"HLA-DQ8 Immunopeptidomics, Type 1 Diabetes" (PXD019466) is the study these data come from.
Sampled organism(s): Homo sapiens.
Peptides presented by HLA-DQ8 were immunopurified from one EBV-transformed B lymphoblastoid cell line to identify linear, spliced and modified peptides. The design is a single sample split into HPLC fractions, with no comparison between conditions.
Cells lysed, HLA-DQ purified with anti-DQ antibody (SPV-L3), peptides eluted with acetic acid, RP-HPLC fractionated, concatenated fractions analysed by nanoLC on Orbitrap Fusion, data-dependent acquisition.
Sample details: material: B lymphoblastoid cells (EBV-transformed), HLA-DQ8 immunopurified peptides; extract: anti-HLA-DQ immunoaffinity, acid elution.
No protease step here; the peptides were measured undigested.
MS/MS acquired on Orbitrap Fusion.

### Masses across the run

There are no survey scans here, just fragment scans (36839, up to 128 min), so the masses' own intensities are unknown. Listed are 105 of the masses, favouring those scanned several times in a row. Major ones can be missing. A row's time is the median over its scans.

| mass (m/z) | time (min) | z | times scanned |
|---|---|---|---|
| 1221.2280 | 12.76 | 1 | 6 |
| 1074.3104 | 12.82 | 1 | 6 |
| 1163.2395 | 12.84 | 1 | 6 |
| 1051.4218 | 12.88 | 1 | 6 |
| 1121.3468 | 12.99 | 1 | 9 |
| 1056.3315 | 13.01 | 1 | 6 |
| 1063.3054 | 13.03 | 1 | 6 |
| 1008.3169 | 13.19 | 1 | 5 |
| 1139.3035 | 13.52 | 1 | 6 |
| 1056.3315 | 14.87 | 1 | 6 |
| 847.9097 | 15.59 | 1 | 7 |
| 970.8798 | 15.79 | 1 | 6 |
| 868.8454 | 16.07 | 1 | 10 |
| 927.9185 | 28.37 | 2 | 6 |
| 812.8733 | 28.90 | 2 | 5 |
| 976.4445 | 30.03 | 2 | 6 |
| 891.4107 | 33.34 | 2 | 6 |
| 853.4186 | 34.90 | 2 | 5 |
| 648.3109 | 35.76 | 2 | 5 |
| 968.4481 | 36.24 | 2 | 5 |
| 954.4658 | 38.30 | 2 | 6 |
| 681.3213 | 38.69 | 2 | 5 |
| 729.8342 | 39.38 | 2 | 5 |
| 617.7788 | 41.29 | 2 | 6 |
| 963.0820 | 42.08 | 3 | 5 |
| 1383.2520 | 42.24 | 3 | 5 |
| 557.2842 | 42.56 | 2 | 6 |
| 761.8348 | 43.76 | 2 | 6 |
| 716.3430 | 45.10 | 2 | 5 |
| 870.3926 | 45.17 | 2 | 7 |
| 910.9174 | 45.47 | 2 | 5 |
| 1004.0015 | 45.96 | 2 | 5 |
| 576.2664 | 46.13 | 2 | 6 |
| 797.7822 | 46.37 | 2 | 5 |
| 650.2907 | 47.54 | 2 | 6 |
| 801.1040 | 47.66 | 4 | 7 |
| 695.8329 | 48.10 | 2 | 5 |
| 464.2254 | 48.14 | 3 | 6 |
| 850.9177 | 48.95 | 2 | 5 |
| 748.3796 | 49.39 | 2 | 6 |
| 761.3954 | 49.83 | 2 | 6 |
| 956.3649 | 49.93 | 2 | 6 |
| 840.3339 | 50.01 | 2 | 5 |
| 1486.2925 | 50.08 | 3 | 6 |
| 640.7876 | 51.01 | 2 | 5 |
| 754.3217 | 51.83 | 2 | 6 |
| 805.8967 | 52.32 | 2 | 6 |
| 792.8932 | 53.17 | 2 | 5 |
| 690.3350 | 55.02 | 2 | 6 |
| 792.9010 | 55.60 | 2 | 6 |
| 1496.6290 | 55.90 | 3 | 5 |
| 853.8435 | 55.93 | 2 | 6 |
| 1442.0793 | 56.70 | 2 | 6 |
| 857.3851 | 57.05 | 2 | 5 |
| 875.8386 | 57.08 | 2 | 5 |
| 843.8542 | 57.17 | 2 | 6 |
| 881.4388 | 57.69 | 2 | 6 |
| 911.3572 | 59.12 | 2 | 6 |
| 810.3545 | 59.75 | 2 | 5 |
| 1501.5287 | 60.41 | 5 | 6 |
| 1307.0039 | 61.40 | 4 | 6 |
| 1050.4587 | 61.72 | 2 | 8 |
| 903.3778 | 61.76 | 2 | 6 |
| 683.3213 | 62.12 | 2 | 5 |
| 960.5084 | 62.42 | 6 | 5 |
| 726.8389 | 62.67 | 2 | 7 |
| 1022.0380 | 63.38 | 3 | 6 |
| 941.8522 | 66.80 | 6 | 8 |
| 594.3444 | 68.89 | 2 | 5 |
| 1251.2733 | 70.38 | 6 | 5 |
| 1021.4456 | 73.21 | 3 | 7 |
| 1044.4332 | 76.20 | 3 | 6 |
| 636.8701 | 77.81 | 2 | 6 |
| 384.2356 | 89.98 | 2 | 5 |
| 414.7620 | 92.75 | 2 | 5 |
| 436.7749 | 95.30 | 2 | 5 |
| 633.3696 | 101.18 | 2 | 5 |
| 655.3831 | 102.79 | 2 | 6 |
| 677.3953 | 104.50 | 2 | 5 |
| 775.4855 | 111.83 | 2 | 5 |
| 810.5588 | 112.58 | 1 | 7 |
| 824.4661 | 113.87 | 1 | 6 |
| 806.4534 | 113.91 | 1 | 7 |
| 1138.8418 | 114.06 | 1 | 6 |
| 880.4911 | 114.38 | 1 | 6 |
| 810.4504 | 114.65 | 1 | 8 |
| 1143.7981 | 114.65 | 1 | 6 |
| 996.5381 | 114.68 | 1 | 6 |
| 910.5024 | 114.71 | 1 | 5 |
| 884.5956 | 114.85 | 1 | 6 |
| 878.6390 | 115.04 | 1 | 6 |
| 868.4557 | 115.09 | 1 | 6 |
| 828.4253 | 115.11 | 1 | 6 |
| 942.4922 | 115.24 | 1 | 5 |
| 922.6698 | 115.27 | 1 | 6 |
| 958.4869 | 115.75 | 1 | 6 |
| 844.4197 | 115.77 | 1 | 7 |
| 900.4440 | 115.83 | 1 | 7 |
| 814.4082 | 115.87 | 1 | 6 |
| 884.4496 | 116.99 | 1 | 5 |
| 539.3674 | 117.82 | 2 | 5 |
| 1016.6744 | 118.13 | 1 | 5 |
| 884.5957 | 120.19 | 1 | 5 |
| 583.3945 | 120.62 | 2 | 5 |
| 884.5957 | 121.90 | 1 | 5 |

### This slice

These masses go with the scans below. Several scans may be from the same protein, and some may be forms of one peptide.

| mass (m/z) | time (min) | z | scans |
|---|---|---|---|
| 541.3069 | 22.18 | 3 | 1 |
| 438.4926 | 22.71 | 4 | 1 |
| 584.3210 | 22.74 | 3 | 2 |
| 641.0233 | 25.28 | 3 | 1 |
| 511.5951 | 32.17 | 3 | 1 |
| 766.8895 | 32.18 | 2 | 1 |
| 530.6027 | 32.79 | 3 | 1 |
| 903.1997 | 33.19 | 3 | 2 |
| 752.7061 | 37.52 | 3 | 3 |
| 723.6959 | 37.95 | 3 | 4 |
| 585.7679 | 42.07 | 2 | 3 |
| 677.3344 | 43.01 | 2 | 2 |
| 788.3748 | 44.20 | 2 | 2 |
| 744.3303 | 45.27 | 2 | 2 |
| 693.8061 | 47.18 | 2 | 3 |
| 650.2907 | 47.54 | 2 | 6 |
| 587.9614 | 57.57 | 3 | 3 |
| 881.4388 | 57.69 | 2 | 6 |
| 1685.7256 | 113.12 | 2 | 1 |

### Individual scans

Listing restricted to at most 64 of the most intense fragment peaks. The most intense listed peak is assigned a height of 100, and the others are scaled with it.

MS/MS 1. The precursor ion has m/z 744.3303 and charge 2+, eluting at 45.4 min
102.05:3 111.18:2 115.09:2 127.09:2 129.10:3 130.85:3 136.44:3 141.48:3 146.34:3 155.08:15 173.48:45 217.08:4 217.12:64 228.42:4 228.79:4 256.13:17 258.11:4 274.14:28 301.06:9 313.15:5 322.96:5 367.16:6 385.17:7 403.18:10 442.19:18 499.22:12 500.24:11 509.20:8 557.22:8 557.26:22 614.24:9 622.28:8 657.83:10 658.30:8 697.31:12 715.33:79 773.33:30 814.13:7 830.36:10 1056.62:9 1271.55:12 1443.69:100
Fragment assignments: 715.33 = y(7), 217.12 = y(2), 773.33 = b(8), 274.14 = y(3), 442.19 = PSQE internal, 256.13 = y(3)-H2O, 155.08 = GP internal, 1271.55 = b(13), 499.22 = PSQEG internal, 697.31 = y(7)-H2O, 500.24 = PSSLD internal, 830.36 = y(8), 403.18 = y(4), 658.30 = b(7), 385.17 = y(4)-H2O, 313.15 = PSQ internal, 258.11 = QE internal, 217.08 = b(2), 102.05 = y(1)-H2O, 127.09 = GP-CO internal
Best candidate: SEGPSSLDPSQEGPT, probability 90%
Source protein: Sequestosome-1 (SQSTM1, Q13501)

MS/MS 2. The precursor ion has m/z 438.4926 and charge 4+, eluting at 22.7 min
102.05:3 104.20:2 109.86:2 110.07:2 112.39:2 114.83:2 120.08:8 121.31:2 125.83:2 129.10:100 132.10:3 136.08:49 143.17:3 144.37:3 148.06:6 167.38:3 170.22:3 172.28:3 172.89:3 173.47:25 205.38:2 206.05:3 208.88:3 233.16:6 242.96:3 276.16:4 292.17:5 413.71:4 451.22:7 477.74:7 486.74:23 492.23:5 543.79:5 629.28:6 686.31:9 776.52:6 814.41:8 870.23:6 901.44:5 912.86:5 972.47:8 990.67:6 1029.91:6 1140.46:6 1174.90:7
Fragment assignments: 136.08 = Imm-Y, 486.74 = y(9)²⁺, 686.31 = y(6), 972.47 = y(9), 814.41 = y(7), 120.08 = Imm-F, 477.74 = y(9)-H2O²⁺, 451.22 = y(8)²⁺, 148.06 = y(1), 629.28 = y(5), 901.44 = y(8), 492.23 = y(4), 292.17 = b(2), 276.16 = y(2), 102.05 = Imm-E, 110.07 = Imm-H
Best candidate: YKVKFLASKGHSEKE, probability 98%
Source protein: 45 kDa calcium-binding protein (SDF4, Q9BRK5)

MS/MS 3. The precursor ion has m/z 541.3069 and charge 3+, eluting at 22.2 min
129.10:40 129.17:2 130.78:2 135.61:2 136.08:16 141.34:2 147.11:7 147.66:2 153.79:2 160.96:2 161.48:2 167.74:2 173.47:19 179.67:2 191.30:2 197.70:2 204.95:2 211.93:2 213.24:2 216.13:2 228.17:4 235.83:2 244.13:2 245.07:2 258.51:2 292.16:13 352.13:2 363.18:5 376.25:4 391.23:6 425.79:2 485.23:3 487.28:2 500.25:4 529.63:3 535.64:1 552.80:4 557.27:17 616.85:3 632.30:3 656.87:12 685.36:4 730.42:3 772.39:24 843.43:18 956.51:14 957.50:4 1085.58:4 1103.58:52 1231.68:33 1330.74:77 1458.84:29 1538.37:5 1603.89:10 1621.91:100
Against scan 2, this peptide measures about 129.04 Da lighter. Recurring here: scan 2's b(2). Moved by the same mass: scan 2's y(2) to 147.11 (y(1) here), y(4) to 363.18 (y(3) here), y(5) to 500.25 (y(4) here), y(6) to 557.27 (y(5) here), y(7) to 685.36 (y(6) here).
Fragment assignments: 1621.91 = p, 1330.74 = y(12), 1103.58 = y(10), 1231.68 = y(11), 1458.84 = y(13), 772.39 = y(7), 843.43 = y(8), 557.27 = y(5), 136.08 = Imm-Y, 956.51 = y(9), 292.16 = b(2), 656.87 = y(12)-H2O²⁺, 147.11 = y(1), 391.23 = b(3), 363.18 = y(3), 500.25 = y(4), 1085.58 = y(10)-H2O, 228.17 = KV internal, 685.36 = y(6), 216.13 = SK internal, 535.64 = p-NH3³⁺
Best candidate: YKVKFLASKGHSEK, probability 99%
Source protein: 45 kDa calcium-binding protein (SDF4, Q9BRK5)

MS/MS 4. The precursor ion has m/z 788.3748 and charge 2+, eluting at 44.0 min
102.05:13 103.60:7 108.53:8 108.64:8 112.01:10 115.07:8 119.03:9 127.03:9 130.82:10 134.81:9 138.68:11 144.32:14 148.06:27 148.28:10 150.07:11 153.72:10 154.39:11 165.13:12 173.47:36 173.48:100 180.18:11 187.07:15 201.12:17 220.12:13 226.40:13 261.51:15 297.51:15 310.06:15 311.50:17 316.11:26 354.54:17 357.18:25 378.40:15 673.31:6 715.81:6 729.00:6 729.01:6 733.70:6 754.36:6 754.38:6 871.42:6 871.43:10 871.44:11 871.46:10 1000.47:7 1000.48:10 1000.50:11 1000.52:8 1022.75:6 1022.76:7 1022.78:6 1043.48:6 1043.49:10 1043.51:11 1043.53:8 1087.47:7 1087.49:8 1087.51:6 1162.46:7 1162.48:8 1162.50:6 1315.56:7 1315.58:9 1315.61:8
Fragment assignments: 148.06 = y(1), 316.11 = b(3), 187.07 = b(2), 102.05 = Imm-E, 1087.49 = b(12), 1315.61 = b(14), 1000.47 = b(11)
Best candidate: DAESGAAAVDLSVELE, probability 75%
Source protein: Superkiller complex protein 3 (SKIC3, Q6PGP7), if the peptide is right

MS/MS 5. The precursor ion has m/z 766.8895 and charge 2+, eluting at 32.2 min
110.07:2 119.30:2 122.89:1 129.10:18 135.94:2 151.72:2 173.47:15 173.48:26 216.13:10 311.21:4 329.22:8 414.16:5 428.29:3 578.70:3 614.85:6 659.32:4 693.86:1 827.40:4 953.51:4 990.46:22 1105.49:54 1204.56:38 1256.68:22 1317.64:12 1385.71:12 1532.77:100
Fragment assignments: 1532.77 = p, 1105.49 = y(9), 1204.56 = y(10), 990.46 = y(8), 1256.68 = b(11), 1317.64 = y(11), 1385.71 = b(12), 216.13 = b(2), 329.22 = b(3), 414.16 = y(3), 827.40 = y(7), 659.32 = y(11)²⁺, 311.21 = b(3)-H2O, 428.29 = b(4), 110.07 = Imm-H
Best candidate: SKLVDYARSVHEE, probability 99%
Source protein: 45 kDa calcium-binding protein (SDF4, Q9BRK5)

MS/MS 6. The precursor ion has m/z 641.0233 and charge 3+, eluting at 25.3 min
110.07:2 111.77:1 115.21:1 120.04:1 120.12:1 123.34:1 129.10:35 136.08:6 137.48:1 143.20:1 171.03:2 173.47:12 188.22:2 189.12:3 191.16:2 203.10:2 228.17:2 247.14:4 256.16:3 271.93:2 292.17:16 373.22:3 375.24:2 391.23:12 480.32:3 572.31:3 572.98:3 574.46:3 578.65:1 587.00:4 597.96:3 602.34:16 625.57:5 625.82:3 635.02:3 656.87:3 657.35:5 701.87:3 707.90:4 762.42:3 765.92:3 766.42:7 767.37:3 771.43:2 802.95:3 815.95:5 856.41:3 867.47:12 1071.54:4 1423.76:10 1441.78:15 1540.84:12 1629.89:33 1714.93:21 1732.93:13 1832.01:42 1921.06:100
Against scan 2, the neutral mass is about 170.11 Da heavier. The peaks in common include that scan's b(2). Moved by the same mass: scan 2's y(6) to 856.41 (y(8) here), y(8) to 1071.54 (y(10) here).
Fragment assignments: 1921.06 = p, 1832.01 = b(16), 1629.89 = y(15), 1714.93 = b(15)-H2O, 292.17 = b(2), 1732.93 = b(15), 391.23 = b(3), 136.08 = Imm-Y, 1071.54 = y(10), 856.41 = y(8), 189.12 = y(2), 701.87 = y(13)²⁺, 373.22 = b(3)-H2O, 765.92 = y(14)²⁺, 635.02 = p-H2O³⁺, 110.07 = Imm-H, 375.24 = VKF internal
Best candidate: YKVKFLASKGHSEKEVA, probability 90%
Source protein: 45 kDa calcium-binding protein (SDF4, Q9BRK5)

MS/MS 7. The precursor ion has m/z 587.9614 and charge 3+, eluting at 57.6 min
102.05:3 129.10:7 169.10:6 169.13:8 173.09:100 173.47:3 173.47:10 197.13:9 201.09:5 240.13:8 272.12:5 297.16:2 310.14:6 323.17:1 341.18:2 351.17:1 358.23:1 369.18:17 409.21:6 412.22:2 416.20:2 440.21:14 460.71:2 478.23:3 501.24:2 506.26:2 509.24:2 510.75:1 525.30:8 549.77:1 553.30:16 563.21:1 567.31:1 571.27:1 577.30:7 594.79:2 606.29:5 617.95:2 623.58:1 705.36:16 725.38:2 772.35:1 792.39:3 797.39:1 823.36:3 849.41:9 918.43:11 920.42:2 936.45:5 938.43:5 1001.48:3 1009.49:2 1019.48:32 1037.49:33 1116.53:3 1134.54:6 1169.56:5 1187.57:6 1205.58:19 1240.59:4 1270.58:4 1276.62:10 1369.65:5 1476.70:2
Fragment assignments: 173.09 = y(2), 1037.49 = b(11), 1019.48 = b(11)-H2O, 1205.58 = b(13), 369.18 = PAAE internal, 705.36 = b(7), 553.30 = PAAEAL internal, 440.21 = PAAEA internal, 918.43 = b(10)-H2O, 1276.62 = b(14), 849.41 = b(9), 197.13 = b(2), 240.13 = PAA internal, 169.13 = a(2), 577.30 = b(6), 310.14 = PPD internal, 1187.57 = b(13)-H2O, 1134.54 = b(12), 169.10 = PA internal, 409.21 = b(4), 606.29 = PPDPAQ internal, 272.12 = AAE internal, 936.45 = b(10), 201.09 = AE internal, 1116.53 = b(12)-H2O, 478.23 = PPDPA internal, 792.39 = b(8), 102.05 = Imm-E, 506.26 = b(5), 297.16 = PAQ internal, 725.38 = y(8), 1009.49 = a(11), 341.18 = TPAA internal, 509.24 = PDPAQ internal, 1476.70 = b(16)
Best candidate: VPPDPAQSGSTPAAEALPG, probability 99%
Source protein: Integral membrane protein DGCR2/IDD (DGCR2, P98153)

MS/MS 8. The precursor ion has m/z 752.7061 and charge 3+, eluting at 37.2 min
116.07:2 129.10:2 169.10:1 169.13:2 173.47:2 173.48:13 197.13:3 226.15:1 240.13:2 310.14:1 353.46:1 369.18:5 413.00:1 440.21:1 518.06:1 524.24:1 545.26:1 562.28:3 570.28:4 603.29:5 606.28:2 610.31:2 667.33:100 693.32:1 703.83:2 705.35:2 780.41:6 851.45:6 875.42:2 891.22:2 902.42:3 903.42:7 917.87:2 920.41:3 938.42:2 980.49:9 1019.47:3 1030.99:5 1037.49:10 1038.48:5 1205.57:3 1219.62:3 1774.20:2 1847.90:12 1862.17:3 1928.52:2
Relative to scan 7, this peptide measures about 494.23 Da heavier. The peaks in common include that scan's b(2), b(7), b(11) and b(13). Shifted by that mass: that scan's y(2) to 667.33 (y(7) here), y(8) to 1219.62 (y(13) here).
Fragment assignments: 667.33 = y(7), 1847.90 = y(20), 1037.49 = b(11), 980.49 = y(10), 780.41 = y(8), 851.45 = y(9), 369.18 = PAAE internal, 570.28 = y(6), 562.28 = PGGGRH internal, 1019.47 = b(11)-H2O, 1205.57 = b(13), 1219.62 = y(13), 197.13 = b(2), 705.35 = b(7), 610.31 = y(13)²⁺, 240.13 = PAA internal, 169.13 = a(2), 606.28 = PPDPAQ internal, 310.14 = PPD internal, 440.21 = PAAEA internal, 169.10 = PA internal
Best candidate: VPPDPAQSGSTPAAEALPGGGRHS, probability 90%
Source protein: Integral membrane protein DGCR2/IDD (DGCR2, P98153)

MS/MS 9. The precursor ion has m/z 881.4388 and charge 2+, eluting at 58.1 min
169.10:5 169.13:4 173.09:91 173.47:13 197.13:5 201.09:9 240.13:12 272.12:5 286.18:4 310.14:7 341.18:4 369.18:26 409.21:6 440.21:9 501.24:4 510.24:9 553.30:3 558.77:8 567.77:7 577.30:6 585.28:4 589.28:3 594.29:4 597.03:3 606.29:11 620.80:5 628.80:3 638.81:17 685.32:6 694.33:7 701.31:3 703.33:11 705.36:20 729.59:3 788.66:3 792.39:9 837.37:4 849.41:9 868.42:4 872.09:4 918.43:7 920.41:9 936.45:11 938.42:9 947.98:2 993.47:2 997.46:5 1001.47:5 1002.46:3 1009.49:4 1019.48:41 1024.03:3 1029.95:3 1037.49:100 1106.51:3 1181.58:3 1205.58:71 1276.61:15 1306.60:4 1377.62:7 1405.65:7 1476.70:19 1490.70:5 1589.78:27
Same neutral mass as scan 7, at another charge. Shared peaks include that scan's b(8), b(9), b(10), b(11), b(13), b(14), b(16) and y(2).
Fragment assignments: 1037.49 = b(11), 173.09 = y(2), 1205.58 = b(13), 1019.48 = b(11)-H2O, 1589.78 = b(17), 369.18 = PAAE internal, 705.36 = b(7), 1476.70 = b(16), 1276.61 = b(14), 240.13 = PAA internal, 936.45 = b(10), 606.29 = PPDPAQ internal, 201.09 = AE internal, 440.21 = PAAEA internal, 849.41 = b(9), 792.39 = b(8), 310.14 = PPD internal, 918.43 = b(10)-H2O, 1405.65 = b(15), 409.21 = b(4), 577.30 = b(6), 272.12 = AAE internal, 169.10 = PA internal, 197.13 = b(2), 169.13 = a(2), 286.18 = y(3), 341.18 = TPAA internal, 1009.49 = a(11), 553.30 = PAAEAL internal
Best candidate: VPPDPAQSGSTPAAEALPG, probability 95%
Source protein: Integral membrane protein DGCR2/IDD (DGCR2, P98153)

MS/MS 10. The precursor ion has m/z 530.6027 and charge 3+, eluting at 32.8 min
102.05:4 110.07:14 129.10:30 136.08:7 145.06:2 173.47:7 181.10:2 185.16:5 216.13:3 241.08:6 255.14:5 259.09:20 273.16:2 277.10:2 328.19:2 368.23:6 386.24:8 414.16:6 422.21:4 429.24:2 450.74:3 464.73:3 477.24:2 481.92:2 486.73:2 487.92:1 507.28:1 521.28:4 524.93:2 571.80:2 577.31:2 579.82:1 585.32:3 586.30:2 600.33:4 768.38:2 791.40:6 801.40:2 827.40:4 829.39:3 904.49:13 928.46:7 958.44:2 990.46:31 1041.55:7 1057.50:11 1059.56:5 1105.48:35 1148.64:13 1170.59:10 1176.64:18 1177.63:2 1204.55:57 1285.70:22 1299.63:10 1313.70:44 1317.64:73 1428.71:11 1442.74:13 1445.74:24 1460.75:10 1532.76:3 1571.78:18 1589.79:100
Compared with scan 5, the neutral mass is about 57.02 Da heavier. Recurring here: scan 5's y(3), y(7), y(8), y(9), y(10) and y(11). Moved by the same mass: that scan's b(2) to 273.16 (b(3) here), b(3) to 386.24 (b(4) here), b(11) to 1313.70 (b(12) here), b(12) to 1442.74 (b(13) here).
Fragment assignments: 1589.79 = p, 1317.64 = y(11), 1204.55 = y(10), 1313.70 = b(12), 1105.48 = y(9), 990.46 = y(8), 1445.74 = y(12), 1285.70 = a(12), 259.09 = y(2)-H2O, 1176.64 = b(11), 110.07 = Imm-H, 1148.64 = a(11), 1442.74 = b(13), 1428.71 = y(12)-NH3, 1299.63 = y(11)-H2O, 386.24 = b(4), 136.08 = Imm-Y, 414.16 = y(3), 368.23 = b(4)-H2O, 1059.56 = b(10)-H2O, 255.14 = b(3)-H2O, 600.33 = b(6), 827.40 = y(7), 216.13 = SK internal, 1532.76 = y(13), 328.19 = LVD internal, 277.10 = y(2), 486.73 = y(8)-H2O²⁺, 145.06 = b(2), 273.16 = b(3), 579.82 = b(11)-H2O²⁺
Best candidate: GSKLVDYARSVHEE, probability 99%
Source protein: 45 kDa calcium-binding protein (SDF4, Q9BRK5)

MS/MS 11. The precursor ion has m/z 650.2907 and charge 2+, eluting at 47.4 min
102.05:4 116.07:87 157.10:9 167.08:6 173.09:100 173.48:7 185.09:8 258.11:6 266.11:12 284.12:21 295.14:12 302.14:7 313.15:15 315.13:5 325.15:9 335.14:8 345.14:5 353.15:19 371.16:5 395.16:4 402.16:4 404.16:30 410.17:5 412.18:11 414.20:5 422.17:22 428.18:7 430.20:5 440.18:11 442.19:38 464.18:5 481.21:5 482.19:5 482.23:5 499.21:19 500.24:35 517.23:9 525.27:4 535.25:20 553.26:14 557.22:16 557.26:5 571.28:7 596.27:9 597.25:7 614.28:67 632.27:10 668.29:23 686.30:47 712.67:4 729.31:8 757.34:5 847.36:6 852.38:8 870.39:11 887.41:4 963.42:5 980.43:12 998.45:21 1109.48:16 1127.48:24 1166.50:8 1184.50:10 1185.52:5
Fragment assignments: 173.09 = y(2), 116.07 = y(1), 614.28 = y(6), 686.30 = b(7), 442.19 = PSQE internal, 500.24 = PSSLD internal, 1127.48 = b(11), 668.29 = b(7)-H2O, 998.45 = b(10), 284.12 = b(3), 499.21 = y(5)-H2O, 353.15 = b(4)-H2O, 1109.48 = b(11)-H2O, 313.15 = PSQ internal, 553.26 = b(6)-H2O, 266.11 = b(3)-H2O, 980.43 = b(10)-H2O, 295.14 = PSQ-H2O internal, 870.39 = b(9), 440.18 = b(5)-H2O, 412.18 = y(4)-H2O, 1184.50 = b(12), 157.10 = PS-CO internal, 517.23 = y(5), 596.27 = y(6)-H2O, 1166.50 = b(12)-H2O, 729.31 = y(7), 185.09 = PS internal, 852.38 = b(9)-H2O, 571.28 = b(6), 597.25 = y(6)-NH3, 302.14 = y(3), 428.18 = DPSQ internal, 258.11 = QE internal, 167.08 = PS-H2O internal, 345.14 = SQE internal, 371.16 = b(4), 315.13 = QEG internal, 430.20 = y(4), 402.16 = SQEG internal, 102.05 = a(1)
Best candidate: EGPSSLDPSQEGP, probability 99%
Source protein: Sequestosome-1 (SQSTM1, Q13501)

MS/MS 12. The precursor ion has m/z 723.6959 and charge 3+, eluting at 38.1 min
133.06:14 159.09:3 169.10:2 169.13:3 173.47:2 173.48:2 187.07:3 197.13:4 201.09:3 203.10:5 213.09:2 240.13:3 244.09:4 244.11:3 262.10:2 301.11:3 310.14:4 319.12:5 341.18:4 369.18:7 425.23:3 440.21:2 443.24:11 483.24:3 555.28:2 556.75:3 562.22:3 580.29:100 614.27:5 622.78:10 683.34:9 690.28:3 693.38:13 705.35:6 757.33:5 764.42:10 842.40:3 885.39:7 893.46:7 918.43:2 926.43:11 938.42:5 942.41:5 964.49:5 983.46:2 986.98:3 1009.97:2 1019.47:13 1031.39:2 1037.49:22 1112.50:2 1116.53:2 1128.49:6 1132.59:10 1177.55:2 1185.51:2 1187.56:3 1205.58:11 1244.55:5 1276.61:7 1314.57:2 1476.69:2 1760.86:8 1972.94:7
Compared with scan 8, this peptide measures about 87.03 Da lighter. Shared peaks include scan 8's b(2), b(7), b(11) and b(13). Shifted by that mass: that scan's y(6) to 483.24 (y(5) here), y(7) to 580.29 (y(6) here), y(8) to 693.38 (y(7) here), y(9) to 764.42 (y(8) here), y(10) to 893.46 (y(9) here).
Fragment assignments: 580.29 = y(6), 1037.49 = b(11), 1019.47 = b(11)-H2O, 693.38 = y(7), 1205.58 = b(13), 764.42 = y(8), 1132.59 = y(12), 1760.86 = y(19), 369.18 = PAAE internal, 1972.94 = y(21), 1276.61 = b(14), 893.46 = y(9), 705.35 = b(7), 964.49 = y(10), 197.13 = b(2), 341.18 = TPAA internal, 310.14 = PPD internal, 201.09 = AE internal, 483.24 = y(5), 1187.56 = b(13)-H2O, 240.13 = PAA internal, 425.23 = PGGGR internal, 169.13 = a(2), 986.98 = y(21)²⁺, 440.21 = PAAEA internal, 169.10 = PA internal, 213.09 = PD internal, 918.43 = b(10)-H2O, 1476.69 = b(16), 1116.53 = b(12)-H2O
Best candidate: VPPDPAQSGSTPAAEALPGGGRH, probability 90%
Source protein: Integral membrane protein DGCR2/IDD (DGCR2, P98153)

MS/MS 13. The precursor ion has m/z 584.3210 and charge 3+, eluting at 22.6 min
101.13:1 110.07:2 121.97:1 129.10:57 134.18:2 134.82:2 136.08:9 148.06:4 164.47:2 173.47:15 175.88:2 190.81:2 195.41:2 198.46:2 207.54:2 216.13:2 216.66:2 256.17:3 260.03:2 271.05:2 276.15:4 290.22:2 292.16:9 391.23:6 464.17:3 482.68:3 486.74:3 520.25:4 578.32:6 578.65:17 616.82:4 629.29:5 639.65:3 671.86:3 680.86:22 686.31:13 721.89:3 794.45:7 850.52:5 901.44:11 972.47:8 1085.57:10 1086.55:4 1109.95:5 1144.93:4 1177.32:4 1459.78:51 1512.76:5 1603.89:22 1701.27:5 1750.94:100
Same neutral mass as scan 2, at another charge and at about the same time. The peaks in common include that scan's b(2), y(1), y(2), y(5), y(6), y(8), y(9) and y(9)²⁺.
Fragment assignments: 1750.94 = p, 1459.78 = y(13), 680.86 = y(12)²⁺, 1603.89 = b(14), 578.65 = p-NH3³⁺, 686.31 = y(6), 901.44 = y(8), 1085.57 = y(10), 136.08 = Imm-Y, 292.16 = b(2), 972.47 = y(9), 794.45 = y(14)²⁺, 578.32 = p-H2O³⁺, 391.23 = b(3), 629.29 = y(5), 850.52 = b(7), 616.82 = y(11)²⁺, 276.15 = y(2), 148.06 = y(1), 721.89 = y(13)-NH3²⁺, 671.86 = y(12)-H2O²⁺, 486.74 = y(9)²⁺, 216.13 = SK internal, 110.07 = Imm-H
Best candidate: YKVKFLASKGHSEKE, probability 99%
Source protein: 45 kDa calcium-binding protein (SDF4, Q9BRK5)

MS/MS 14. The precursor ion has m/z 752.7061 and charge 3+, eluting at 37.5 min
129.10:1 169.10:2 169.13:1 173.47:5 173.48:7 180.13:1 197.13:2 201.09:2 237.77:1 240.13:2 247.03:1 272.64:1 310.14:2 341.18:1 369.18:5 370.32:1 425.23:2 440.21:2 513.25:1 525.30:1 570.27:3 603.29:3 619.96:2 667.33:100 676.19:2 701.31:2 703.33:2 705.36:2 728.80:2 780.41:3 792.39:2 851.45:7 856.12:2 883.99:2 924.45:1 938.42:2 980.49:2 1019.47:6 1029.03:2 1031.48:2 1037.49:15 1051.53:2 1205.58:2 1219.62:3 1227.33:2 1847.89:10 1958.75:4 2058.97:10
The same precursor as scan 8 and at about the same time. The peaks in common include scan 8's b(13), y(6), y(7), y(8), y(9), y(10), y(13) and y(20).
Fragment assignments: 667.33 = y(7), 1037.49 = b(11), 1847.89 = y(20), 851.45 = y(9), 1019.47 = b(11)-H2O, 369.18 = PAAE internal, 1219.62 = y(13), 780.41 = y(8), 570.27 = y(6), 1051.53 = y(11), 310.14 = PPD internal, 197.13 = b(2), 1205.58 = b(13), 980.49 = y(10), 425.23 = PGGGR internal, 201.09 = AE internal, 240.13 = PAA internal, 440.21 = PAAEA internal, 792.39 = b(8), 705.36 = b(7), 169.10 = PA internal, 513.25 = y(5), 924.45 = y(20)²⁺, 341.18 = TPAA internal, 169.13 = a(2)
Best candidate: VPPDPAQSGSTPAAEALPGGGRHS, probability 99%
Source protein: Integral membrane protein DGCR2/IDD (DGCR2, P98153)

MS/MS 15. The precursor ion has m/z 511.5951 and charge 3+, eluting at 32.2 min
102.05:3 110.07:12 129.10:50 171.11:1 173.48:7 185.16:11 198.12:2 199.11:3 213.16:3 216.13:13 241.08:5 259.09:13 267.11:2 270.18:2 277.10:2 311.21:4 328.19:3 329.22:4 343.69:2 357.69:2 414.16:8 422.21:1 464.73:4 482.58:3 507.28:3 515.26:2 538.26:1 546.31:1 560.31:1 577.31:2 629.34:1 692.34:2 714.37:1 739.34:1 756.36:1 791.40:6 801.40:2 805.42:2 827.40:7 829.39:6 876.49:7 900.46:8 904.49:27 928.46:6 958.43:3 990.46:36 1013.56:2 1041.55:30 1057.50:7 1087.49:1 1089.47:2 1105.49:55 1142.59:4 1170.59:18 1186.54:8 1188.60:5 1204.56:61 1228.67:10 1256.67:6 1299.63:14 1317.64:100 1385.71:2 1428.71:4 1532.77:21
The same neutral mass as scan 5, at another charge and at about the same time. The peaks in common include scan 5's b(11), b(12), y(3), y(7), y(8), y(9), y(10) and y(11).
Fragment assignments: 1317.64 = y(11), 1204.56 = y(10), 1105.49 = y(9), 990.46 = y(8), 1532.77 = p, 1299.63 = y(11)-H2O, 216.13 = b(2), 259.09 = y(2)-H2O, 110.07 = Imm-H, 185.16 = LV-CO internal, 1228.67 = a(11), 414.16 = y(3), 1186.54 = y(10)-H2O, 827.40 = y(7), 1256.67 = b(11), 311.21 = b(3)-H2O, 329.22 = b(3), 1428.71 = y(12)-NH3, 102.05 = Imm-E, 482.58 = y(12)³⁺, 199.11 = b(2)-NH3, 328.19 = LVD internal, 213.16 = LV internal, 198.12 = b(2)-H2O, 1385.71 = b(12), 277.10 = y(2), 267.11 = HE internal, 739.34 = y(6)-NH3, 756.36 = y(6), 560.31 = b(10)²⁺, 714.37 = y(12)-H2O²⁺
Best candidate: SKLVDYARSVHEE, probability 99%
Source protein: 45 kDa calcium-binding protein (SDF4, Q9BRK5)

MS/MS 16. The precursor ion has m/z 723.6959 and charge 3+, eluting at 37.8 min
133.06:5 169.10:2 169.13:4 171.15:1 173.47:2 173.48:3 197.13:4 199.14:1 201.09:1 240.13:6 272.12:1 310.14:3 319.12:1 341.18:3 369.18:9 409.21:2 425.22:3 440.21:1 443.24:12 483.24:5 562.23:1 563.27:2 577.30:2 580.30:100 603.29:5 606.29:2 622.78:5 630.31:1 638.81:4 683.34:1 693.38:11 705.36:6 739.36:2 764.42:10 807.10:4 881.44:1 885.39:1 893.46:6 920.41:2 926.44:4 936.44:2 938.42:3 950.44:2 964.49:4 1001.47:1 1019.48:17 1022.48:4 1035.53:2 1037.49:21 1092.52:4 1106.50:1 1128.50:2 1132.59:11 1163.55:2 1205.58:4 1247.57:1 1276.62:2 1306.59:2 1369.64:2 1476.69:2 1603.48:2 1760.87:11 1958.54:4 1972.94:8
The same precursor as scan 12 and at about the same time. The peaks in common include that scan's y(6), y(7), y(8), y(9), y(10), y(12), y(19) and y(21).
Fragment assignments: 580.30 = y(6), 1037.49 = b(11), 1019.48 = b(11)-H2O, 1132.59 = y(12), 1760.87 = y(19), 693.38 = y(7), 764.42 = y(8), 369.18 = PAAE internal, 1972.94 = y(21), 705.36 = b(7), 893.46 = y(9), 240.13 = PAA internal, 483.24 = y(5), 964.49 = y(10), 197.13 = b(2), 1205.58 = b(13), 169.13 = a(2), 310.14 = PPD internal, 341.18 = TPAA internal, 563.27 = y(6)-NH3, 409.21 = b(4), 606.29 = PPDPAQ internal, 936.44 = b(10), 1035.53 = y(11), 577.30 = b(6), 1276.62 = b(14), 169.10 = PA internal, 1476.69 = b(16), 272.12 = AAE internal, 201.09 = AE internal, 440.21 = PAAEA internal
Best candidate: VPPDPAQSGSTPAAEALPGGGRH, probability 98%
Source protein: Integral membrane protein DGCR2/IDD (DGCR2, P98153)

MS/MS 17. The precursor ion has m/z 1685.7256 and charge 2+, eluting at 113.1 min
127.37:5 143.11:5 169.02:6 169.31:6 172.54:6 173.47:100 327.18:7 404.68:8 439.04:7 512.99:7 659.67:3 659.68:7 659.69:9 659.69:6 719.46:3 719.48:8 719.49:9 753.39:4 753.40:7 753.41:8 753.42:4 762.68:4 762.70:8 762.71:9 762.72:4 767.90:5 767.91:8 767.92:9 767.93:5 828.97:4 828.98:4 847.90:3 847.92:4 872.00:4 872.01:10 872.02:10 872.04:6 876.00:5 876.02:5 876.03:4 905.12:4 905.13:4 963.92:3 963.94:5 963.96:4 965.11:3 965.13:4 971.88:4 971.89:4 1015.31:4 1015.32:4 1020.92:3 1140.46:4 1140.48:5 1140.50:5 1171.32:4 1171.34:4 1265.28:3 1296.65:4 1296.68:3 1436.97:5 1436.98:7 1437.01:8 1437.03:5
Fragment assignments: no assignments
Best candidate: unknown

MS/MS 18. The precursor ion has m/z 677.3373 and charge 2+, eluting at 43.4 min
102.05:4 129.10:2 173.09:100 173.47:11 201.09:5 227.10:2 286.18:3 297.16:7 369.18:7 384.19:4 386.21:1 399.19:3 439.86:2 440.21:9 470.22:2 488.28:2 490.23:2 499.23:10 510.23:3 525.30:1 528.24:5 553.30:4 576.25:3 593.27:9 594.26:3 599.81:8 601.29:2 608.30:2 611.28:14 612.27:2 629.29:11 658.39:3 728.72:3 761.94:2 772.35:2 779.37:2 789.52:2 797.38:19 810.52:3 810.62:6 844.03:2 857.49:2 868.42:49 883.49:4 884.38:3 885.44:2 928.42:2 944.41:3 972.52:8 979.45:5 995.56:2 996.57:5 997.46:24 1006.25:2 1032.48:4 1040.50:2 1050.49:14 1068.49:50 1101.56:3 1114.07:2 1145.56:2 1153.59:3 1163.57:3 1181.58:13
Compared with scan 7, this peptide measures about 408.20 Da lighter. Shared peaks include that scan's y(2). Shifted by that mass: scan 7's b(7) to 297.16 (b(3) here), b(8) to 384.19 (b(4) here), b(10) to 528.24 (b(6) here), b(11) to 629.29 (b(7) here), b(13) to 797.38 (b(9) here).
Fragment assignments: 173.09 = y(2), 1068.49 = b(12), 868.42 = b(10), 997.46 = b(11), 797.38 = b(9), 611.28 = b(7)-H2O, 1050.49 = b(12)-H2O, 1181.58 = b(13), 629.29 = b(7), 440.21 = PAAEA internal, 369.18 = PAAE internal, 297.16 = b(3), 979.45 = b(11)-H2O, 528.24 = b(6), 201.09 = AE internal, 384.19 = b(4), 553.30 = PAAEAL internal, 102.05 = Imm-E, 1153.59 = a(13), 1163.57 = b(13)-H2O, 510.23 = b(6)-H2O, 286.18 = y(3), 1040.50 = a(12), 601.29 = a(7), 779.37 = b(9)-H2O
Best candidate: PAQSGSTPAAEALPG, probability 99%
Source protein: Integral membrane protein DGCR2/IDD (DGCR2, P98153)

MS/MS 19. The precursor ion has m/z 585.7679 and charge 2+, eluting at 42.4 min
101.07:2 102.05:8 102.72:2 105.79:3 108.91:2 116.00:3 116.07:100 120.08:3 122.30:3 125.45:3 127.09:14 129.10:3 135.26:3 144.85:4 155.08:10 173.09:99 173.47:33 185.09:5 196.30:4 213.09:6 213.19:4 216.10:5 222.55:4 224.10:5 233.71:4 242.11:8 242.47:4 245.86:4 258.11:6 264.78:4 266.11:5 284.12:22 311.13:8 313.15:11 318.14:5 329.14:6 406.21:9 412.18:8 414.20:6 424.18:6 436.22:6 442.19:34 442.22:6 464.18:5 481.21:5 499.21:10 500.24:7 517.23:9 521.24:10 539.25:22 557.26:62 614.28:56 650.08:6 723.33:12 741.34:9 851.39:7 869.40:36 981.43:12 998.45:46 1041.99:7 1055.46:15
Compared with scan 11, this peptide measures about 129.05 Da lighter. Recurring here: that scan's y(1), y(2), y(5) and y(6). Moved by the same mass: that scan's b(3) to 155.08 (b(2) here), b(4) to 242.11 (b(3) here), b(6) to 442.22 (b(5) here), b(7) to 557.26 (b(6) here), b(9) to 741.34 (b(8) here).
Fragment assignments: 116.07 = y(1), 173.09 = y(2), 557.26 = b(6), 614.28 = y(6), 998.45 = b(10), 869.40 = b(9), 442.19 = PSQE internal, 284.12 = y(3)-H2O, 539.25 = b(6)-H2O, 1055.46 = b(11), 127.09 = a(2), 723.33 = b(8)-H2O, 313.15 = PSQ internal, 499.21 = y(5)-H2O, 155.08 = b(2), 517.23 = y(5), 741.34 = b(8), 242.11 = b(3), 311.13 = b(4)-H2O, 412.18 = y(4)-H2O, 102.05 = Imm-E, 500.24 = PSSLD internal, 851.39 = b(9)-H2O, 258.11 = QE internal, 213.09 = DP internal, 329.14 = b(4), 442.22 = b(5), 216.10 = SQ internal, 224.10 = b(3)-H2O, 185.09 = PS internal, 101.07 = Imm-Q
Best candidate: GPSSLDPSQEGP, probability 99%
Source protein: Sequestosome-1 (SQSTM1, Q13501)

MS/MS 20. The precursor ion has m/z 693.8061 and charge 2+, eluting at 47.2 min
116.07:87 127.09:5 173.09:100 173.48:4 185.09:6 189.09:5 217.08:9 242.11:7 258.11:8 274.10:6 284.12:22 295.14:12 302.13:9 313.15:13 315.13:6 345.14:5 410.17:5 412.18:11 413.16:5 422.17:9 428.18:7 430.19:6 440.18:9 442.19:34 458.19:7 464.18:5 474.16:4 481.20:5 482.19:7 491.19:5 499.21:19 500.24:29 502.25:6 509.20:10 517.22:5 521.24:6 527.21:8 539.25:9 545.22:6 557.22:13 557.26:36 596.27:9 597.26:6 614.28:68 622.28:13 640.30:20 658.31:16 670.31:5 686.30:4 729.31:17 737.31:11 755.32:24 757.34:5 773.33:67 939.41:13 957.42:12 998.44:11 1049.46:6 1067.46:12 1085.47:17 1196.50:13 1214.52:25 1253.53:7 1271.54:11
Relative to scan 11, the neutral mass is about 87.03 Da heavier. Recurring here: scan 11's y(1), y(2), y(3), y(4), y(5), y(6) and y(7). Moved by the same mass: that scan's b(4) to 458.19 (b(5) here), b(6) to 658.31 (b(7) here), b(7) to 773.33 (b(8) here), b(9) to 957.42 (b(10) here), b(10) to 1085.47 (b(11) here).
Fragment assignments: 173.09 = y(2), 116.07 = y(1), 614.28 = y(6), 773.33 = b(8), 442.19 = PSQE internal, 500.24 = PSSLD internal, 1214.52 = b(12), 755.32 = b(8)-H2O, 284.12 = y(3)-H2O, 640.30 = b(7)-H2O, 499.21 = y(5)-H2O, 1085.47 = b(11), 729.31 = y(7), 658.31 = b(7), 313.15 = PSQ internal, 1196.50 = b(12)-H2O, 939.41 = b(10)-H2O, 295.14 = PSQ-H2O internal, 957.42 = b(10), 1067.46 = b(11)-H2O, 1271.54 = b(13), 412.18 = y(4)-H2O, 998.44 = y(10)-H2O, 302.13 = y(3), 596.27 = y(6)-H2O, 217.08 = b(2), 440.18 = b(5)-H2O, 258.11 = QE internal, 527.21 = b(6)-H2O, 242.11 = GPS internal, 428.18 = DPSQ internal, 1253.53 = b(13)-H2O, 458.19 = b(5), 274.10 = b(3), 315.13 = QEG internal, 430.19 = y(4), 597.26 = y(6)-NH3, 545.22 = b(6), 185.09 = PS internal, 517.22 = y(5), 413.16 = y(4)-NH3, 189.09 = a(2), 345.14 = SQE internal
Best candidate: SEGPSSLDPSQEGP, probability 99%
Source protein: Sequestosome-1 (SQSTM1, Q13501)

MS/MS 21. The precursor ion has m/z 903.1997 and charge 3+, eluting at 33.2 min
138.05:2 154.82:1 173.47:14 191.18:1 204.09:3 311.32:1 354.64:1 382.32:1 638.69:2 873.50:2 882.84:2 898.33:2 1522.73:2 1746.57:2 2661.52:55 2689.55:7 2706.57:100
Fragment assignments: no assignments
Best candidate: no peptide assigned

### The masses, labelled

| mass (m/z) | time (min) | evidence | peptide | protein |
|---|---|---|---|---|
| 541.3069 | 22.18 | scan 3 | YKVKFLASKGHSEK | SDF4 |
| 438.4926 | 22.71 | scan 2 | YKVKFLASKGHSEKE | SDF4 |
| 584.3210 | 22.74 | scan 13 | YKVKFLASKGHSEKE | SDF4 |
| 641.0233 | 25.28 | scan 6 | YKVKFLASKGHSEKEVA | SDF4 |
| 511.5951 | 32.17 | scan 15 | SKLVDYARSVHEE | SDF4 |
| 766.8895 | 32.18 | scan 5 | SKLVDYARSVHEE | SDF4 |
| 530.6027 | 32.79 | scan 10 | GSKLVDYARSVHEE | SDF4 |
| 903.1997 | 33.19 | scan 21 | unassigned | - |
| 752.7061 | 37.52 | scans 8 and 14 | VPPDPAQSGSTPAAEALPGGGRHS | DGCR2 |
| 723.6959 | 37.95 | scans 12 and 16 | VPPDPAQSGSTPAAEALPGGGRH | DGCR2 |
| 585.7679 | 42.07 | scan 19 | GPSSLDPSQEGP | SQSTM1 |
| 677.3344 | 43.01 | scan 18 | PAQSGSTPAAEALPG | DGCR2 |
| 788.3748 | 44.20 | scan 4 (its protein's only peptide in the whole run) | DAESGAAAVDLSVELE (uncertain) | SKIC3, if the peptide is right (rests on one peptide) |
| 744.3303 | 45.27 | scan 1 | SEGPSSLDPSQEGPT | SQSTM1 |
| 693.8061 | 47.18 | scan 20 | SEGPSSLDPSQEGP | SQSTM1 |
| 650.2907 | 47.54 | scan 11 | EGPSSLDPSQEGP | SQSTM1 |
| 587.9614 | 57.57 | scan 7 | VPPDPAQSGSTPAAEALPG | DGCR2 |
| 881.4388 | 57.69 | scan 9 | VPPDPAQSGSTPAAEALPG | DGCR2 |
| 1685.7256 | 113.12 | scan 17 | unassigned | - |

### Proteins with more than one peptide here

- Scans 1, 11, 19 and 20: 4 peptides of Sequestosome-1 (SQSTM1, Q13501). These scans cover residues 361-375 of its 440 residues.
- Scans 2, 3, 5, 6, 10, 13 and 15: 5 peptides of 45 kDa calcium-binding protein (SDF4, Q9BRK5). These scans cover residues 162-178 and 348-361 of its 362 residues.
- Scans 7, 8, 9, 12, 14, 16 and 18: 4 peptides of Integral membrane protein DGCR2/IDD (DGCR2, P98153). These scans cover residues 519-542 of its 550 residues.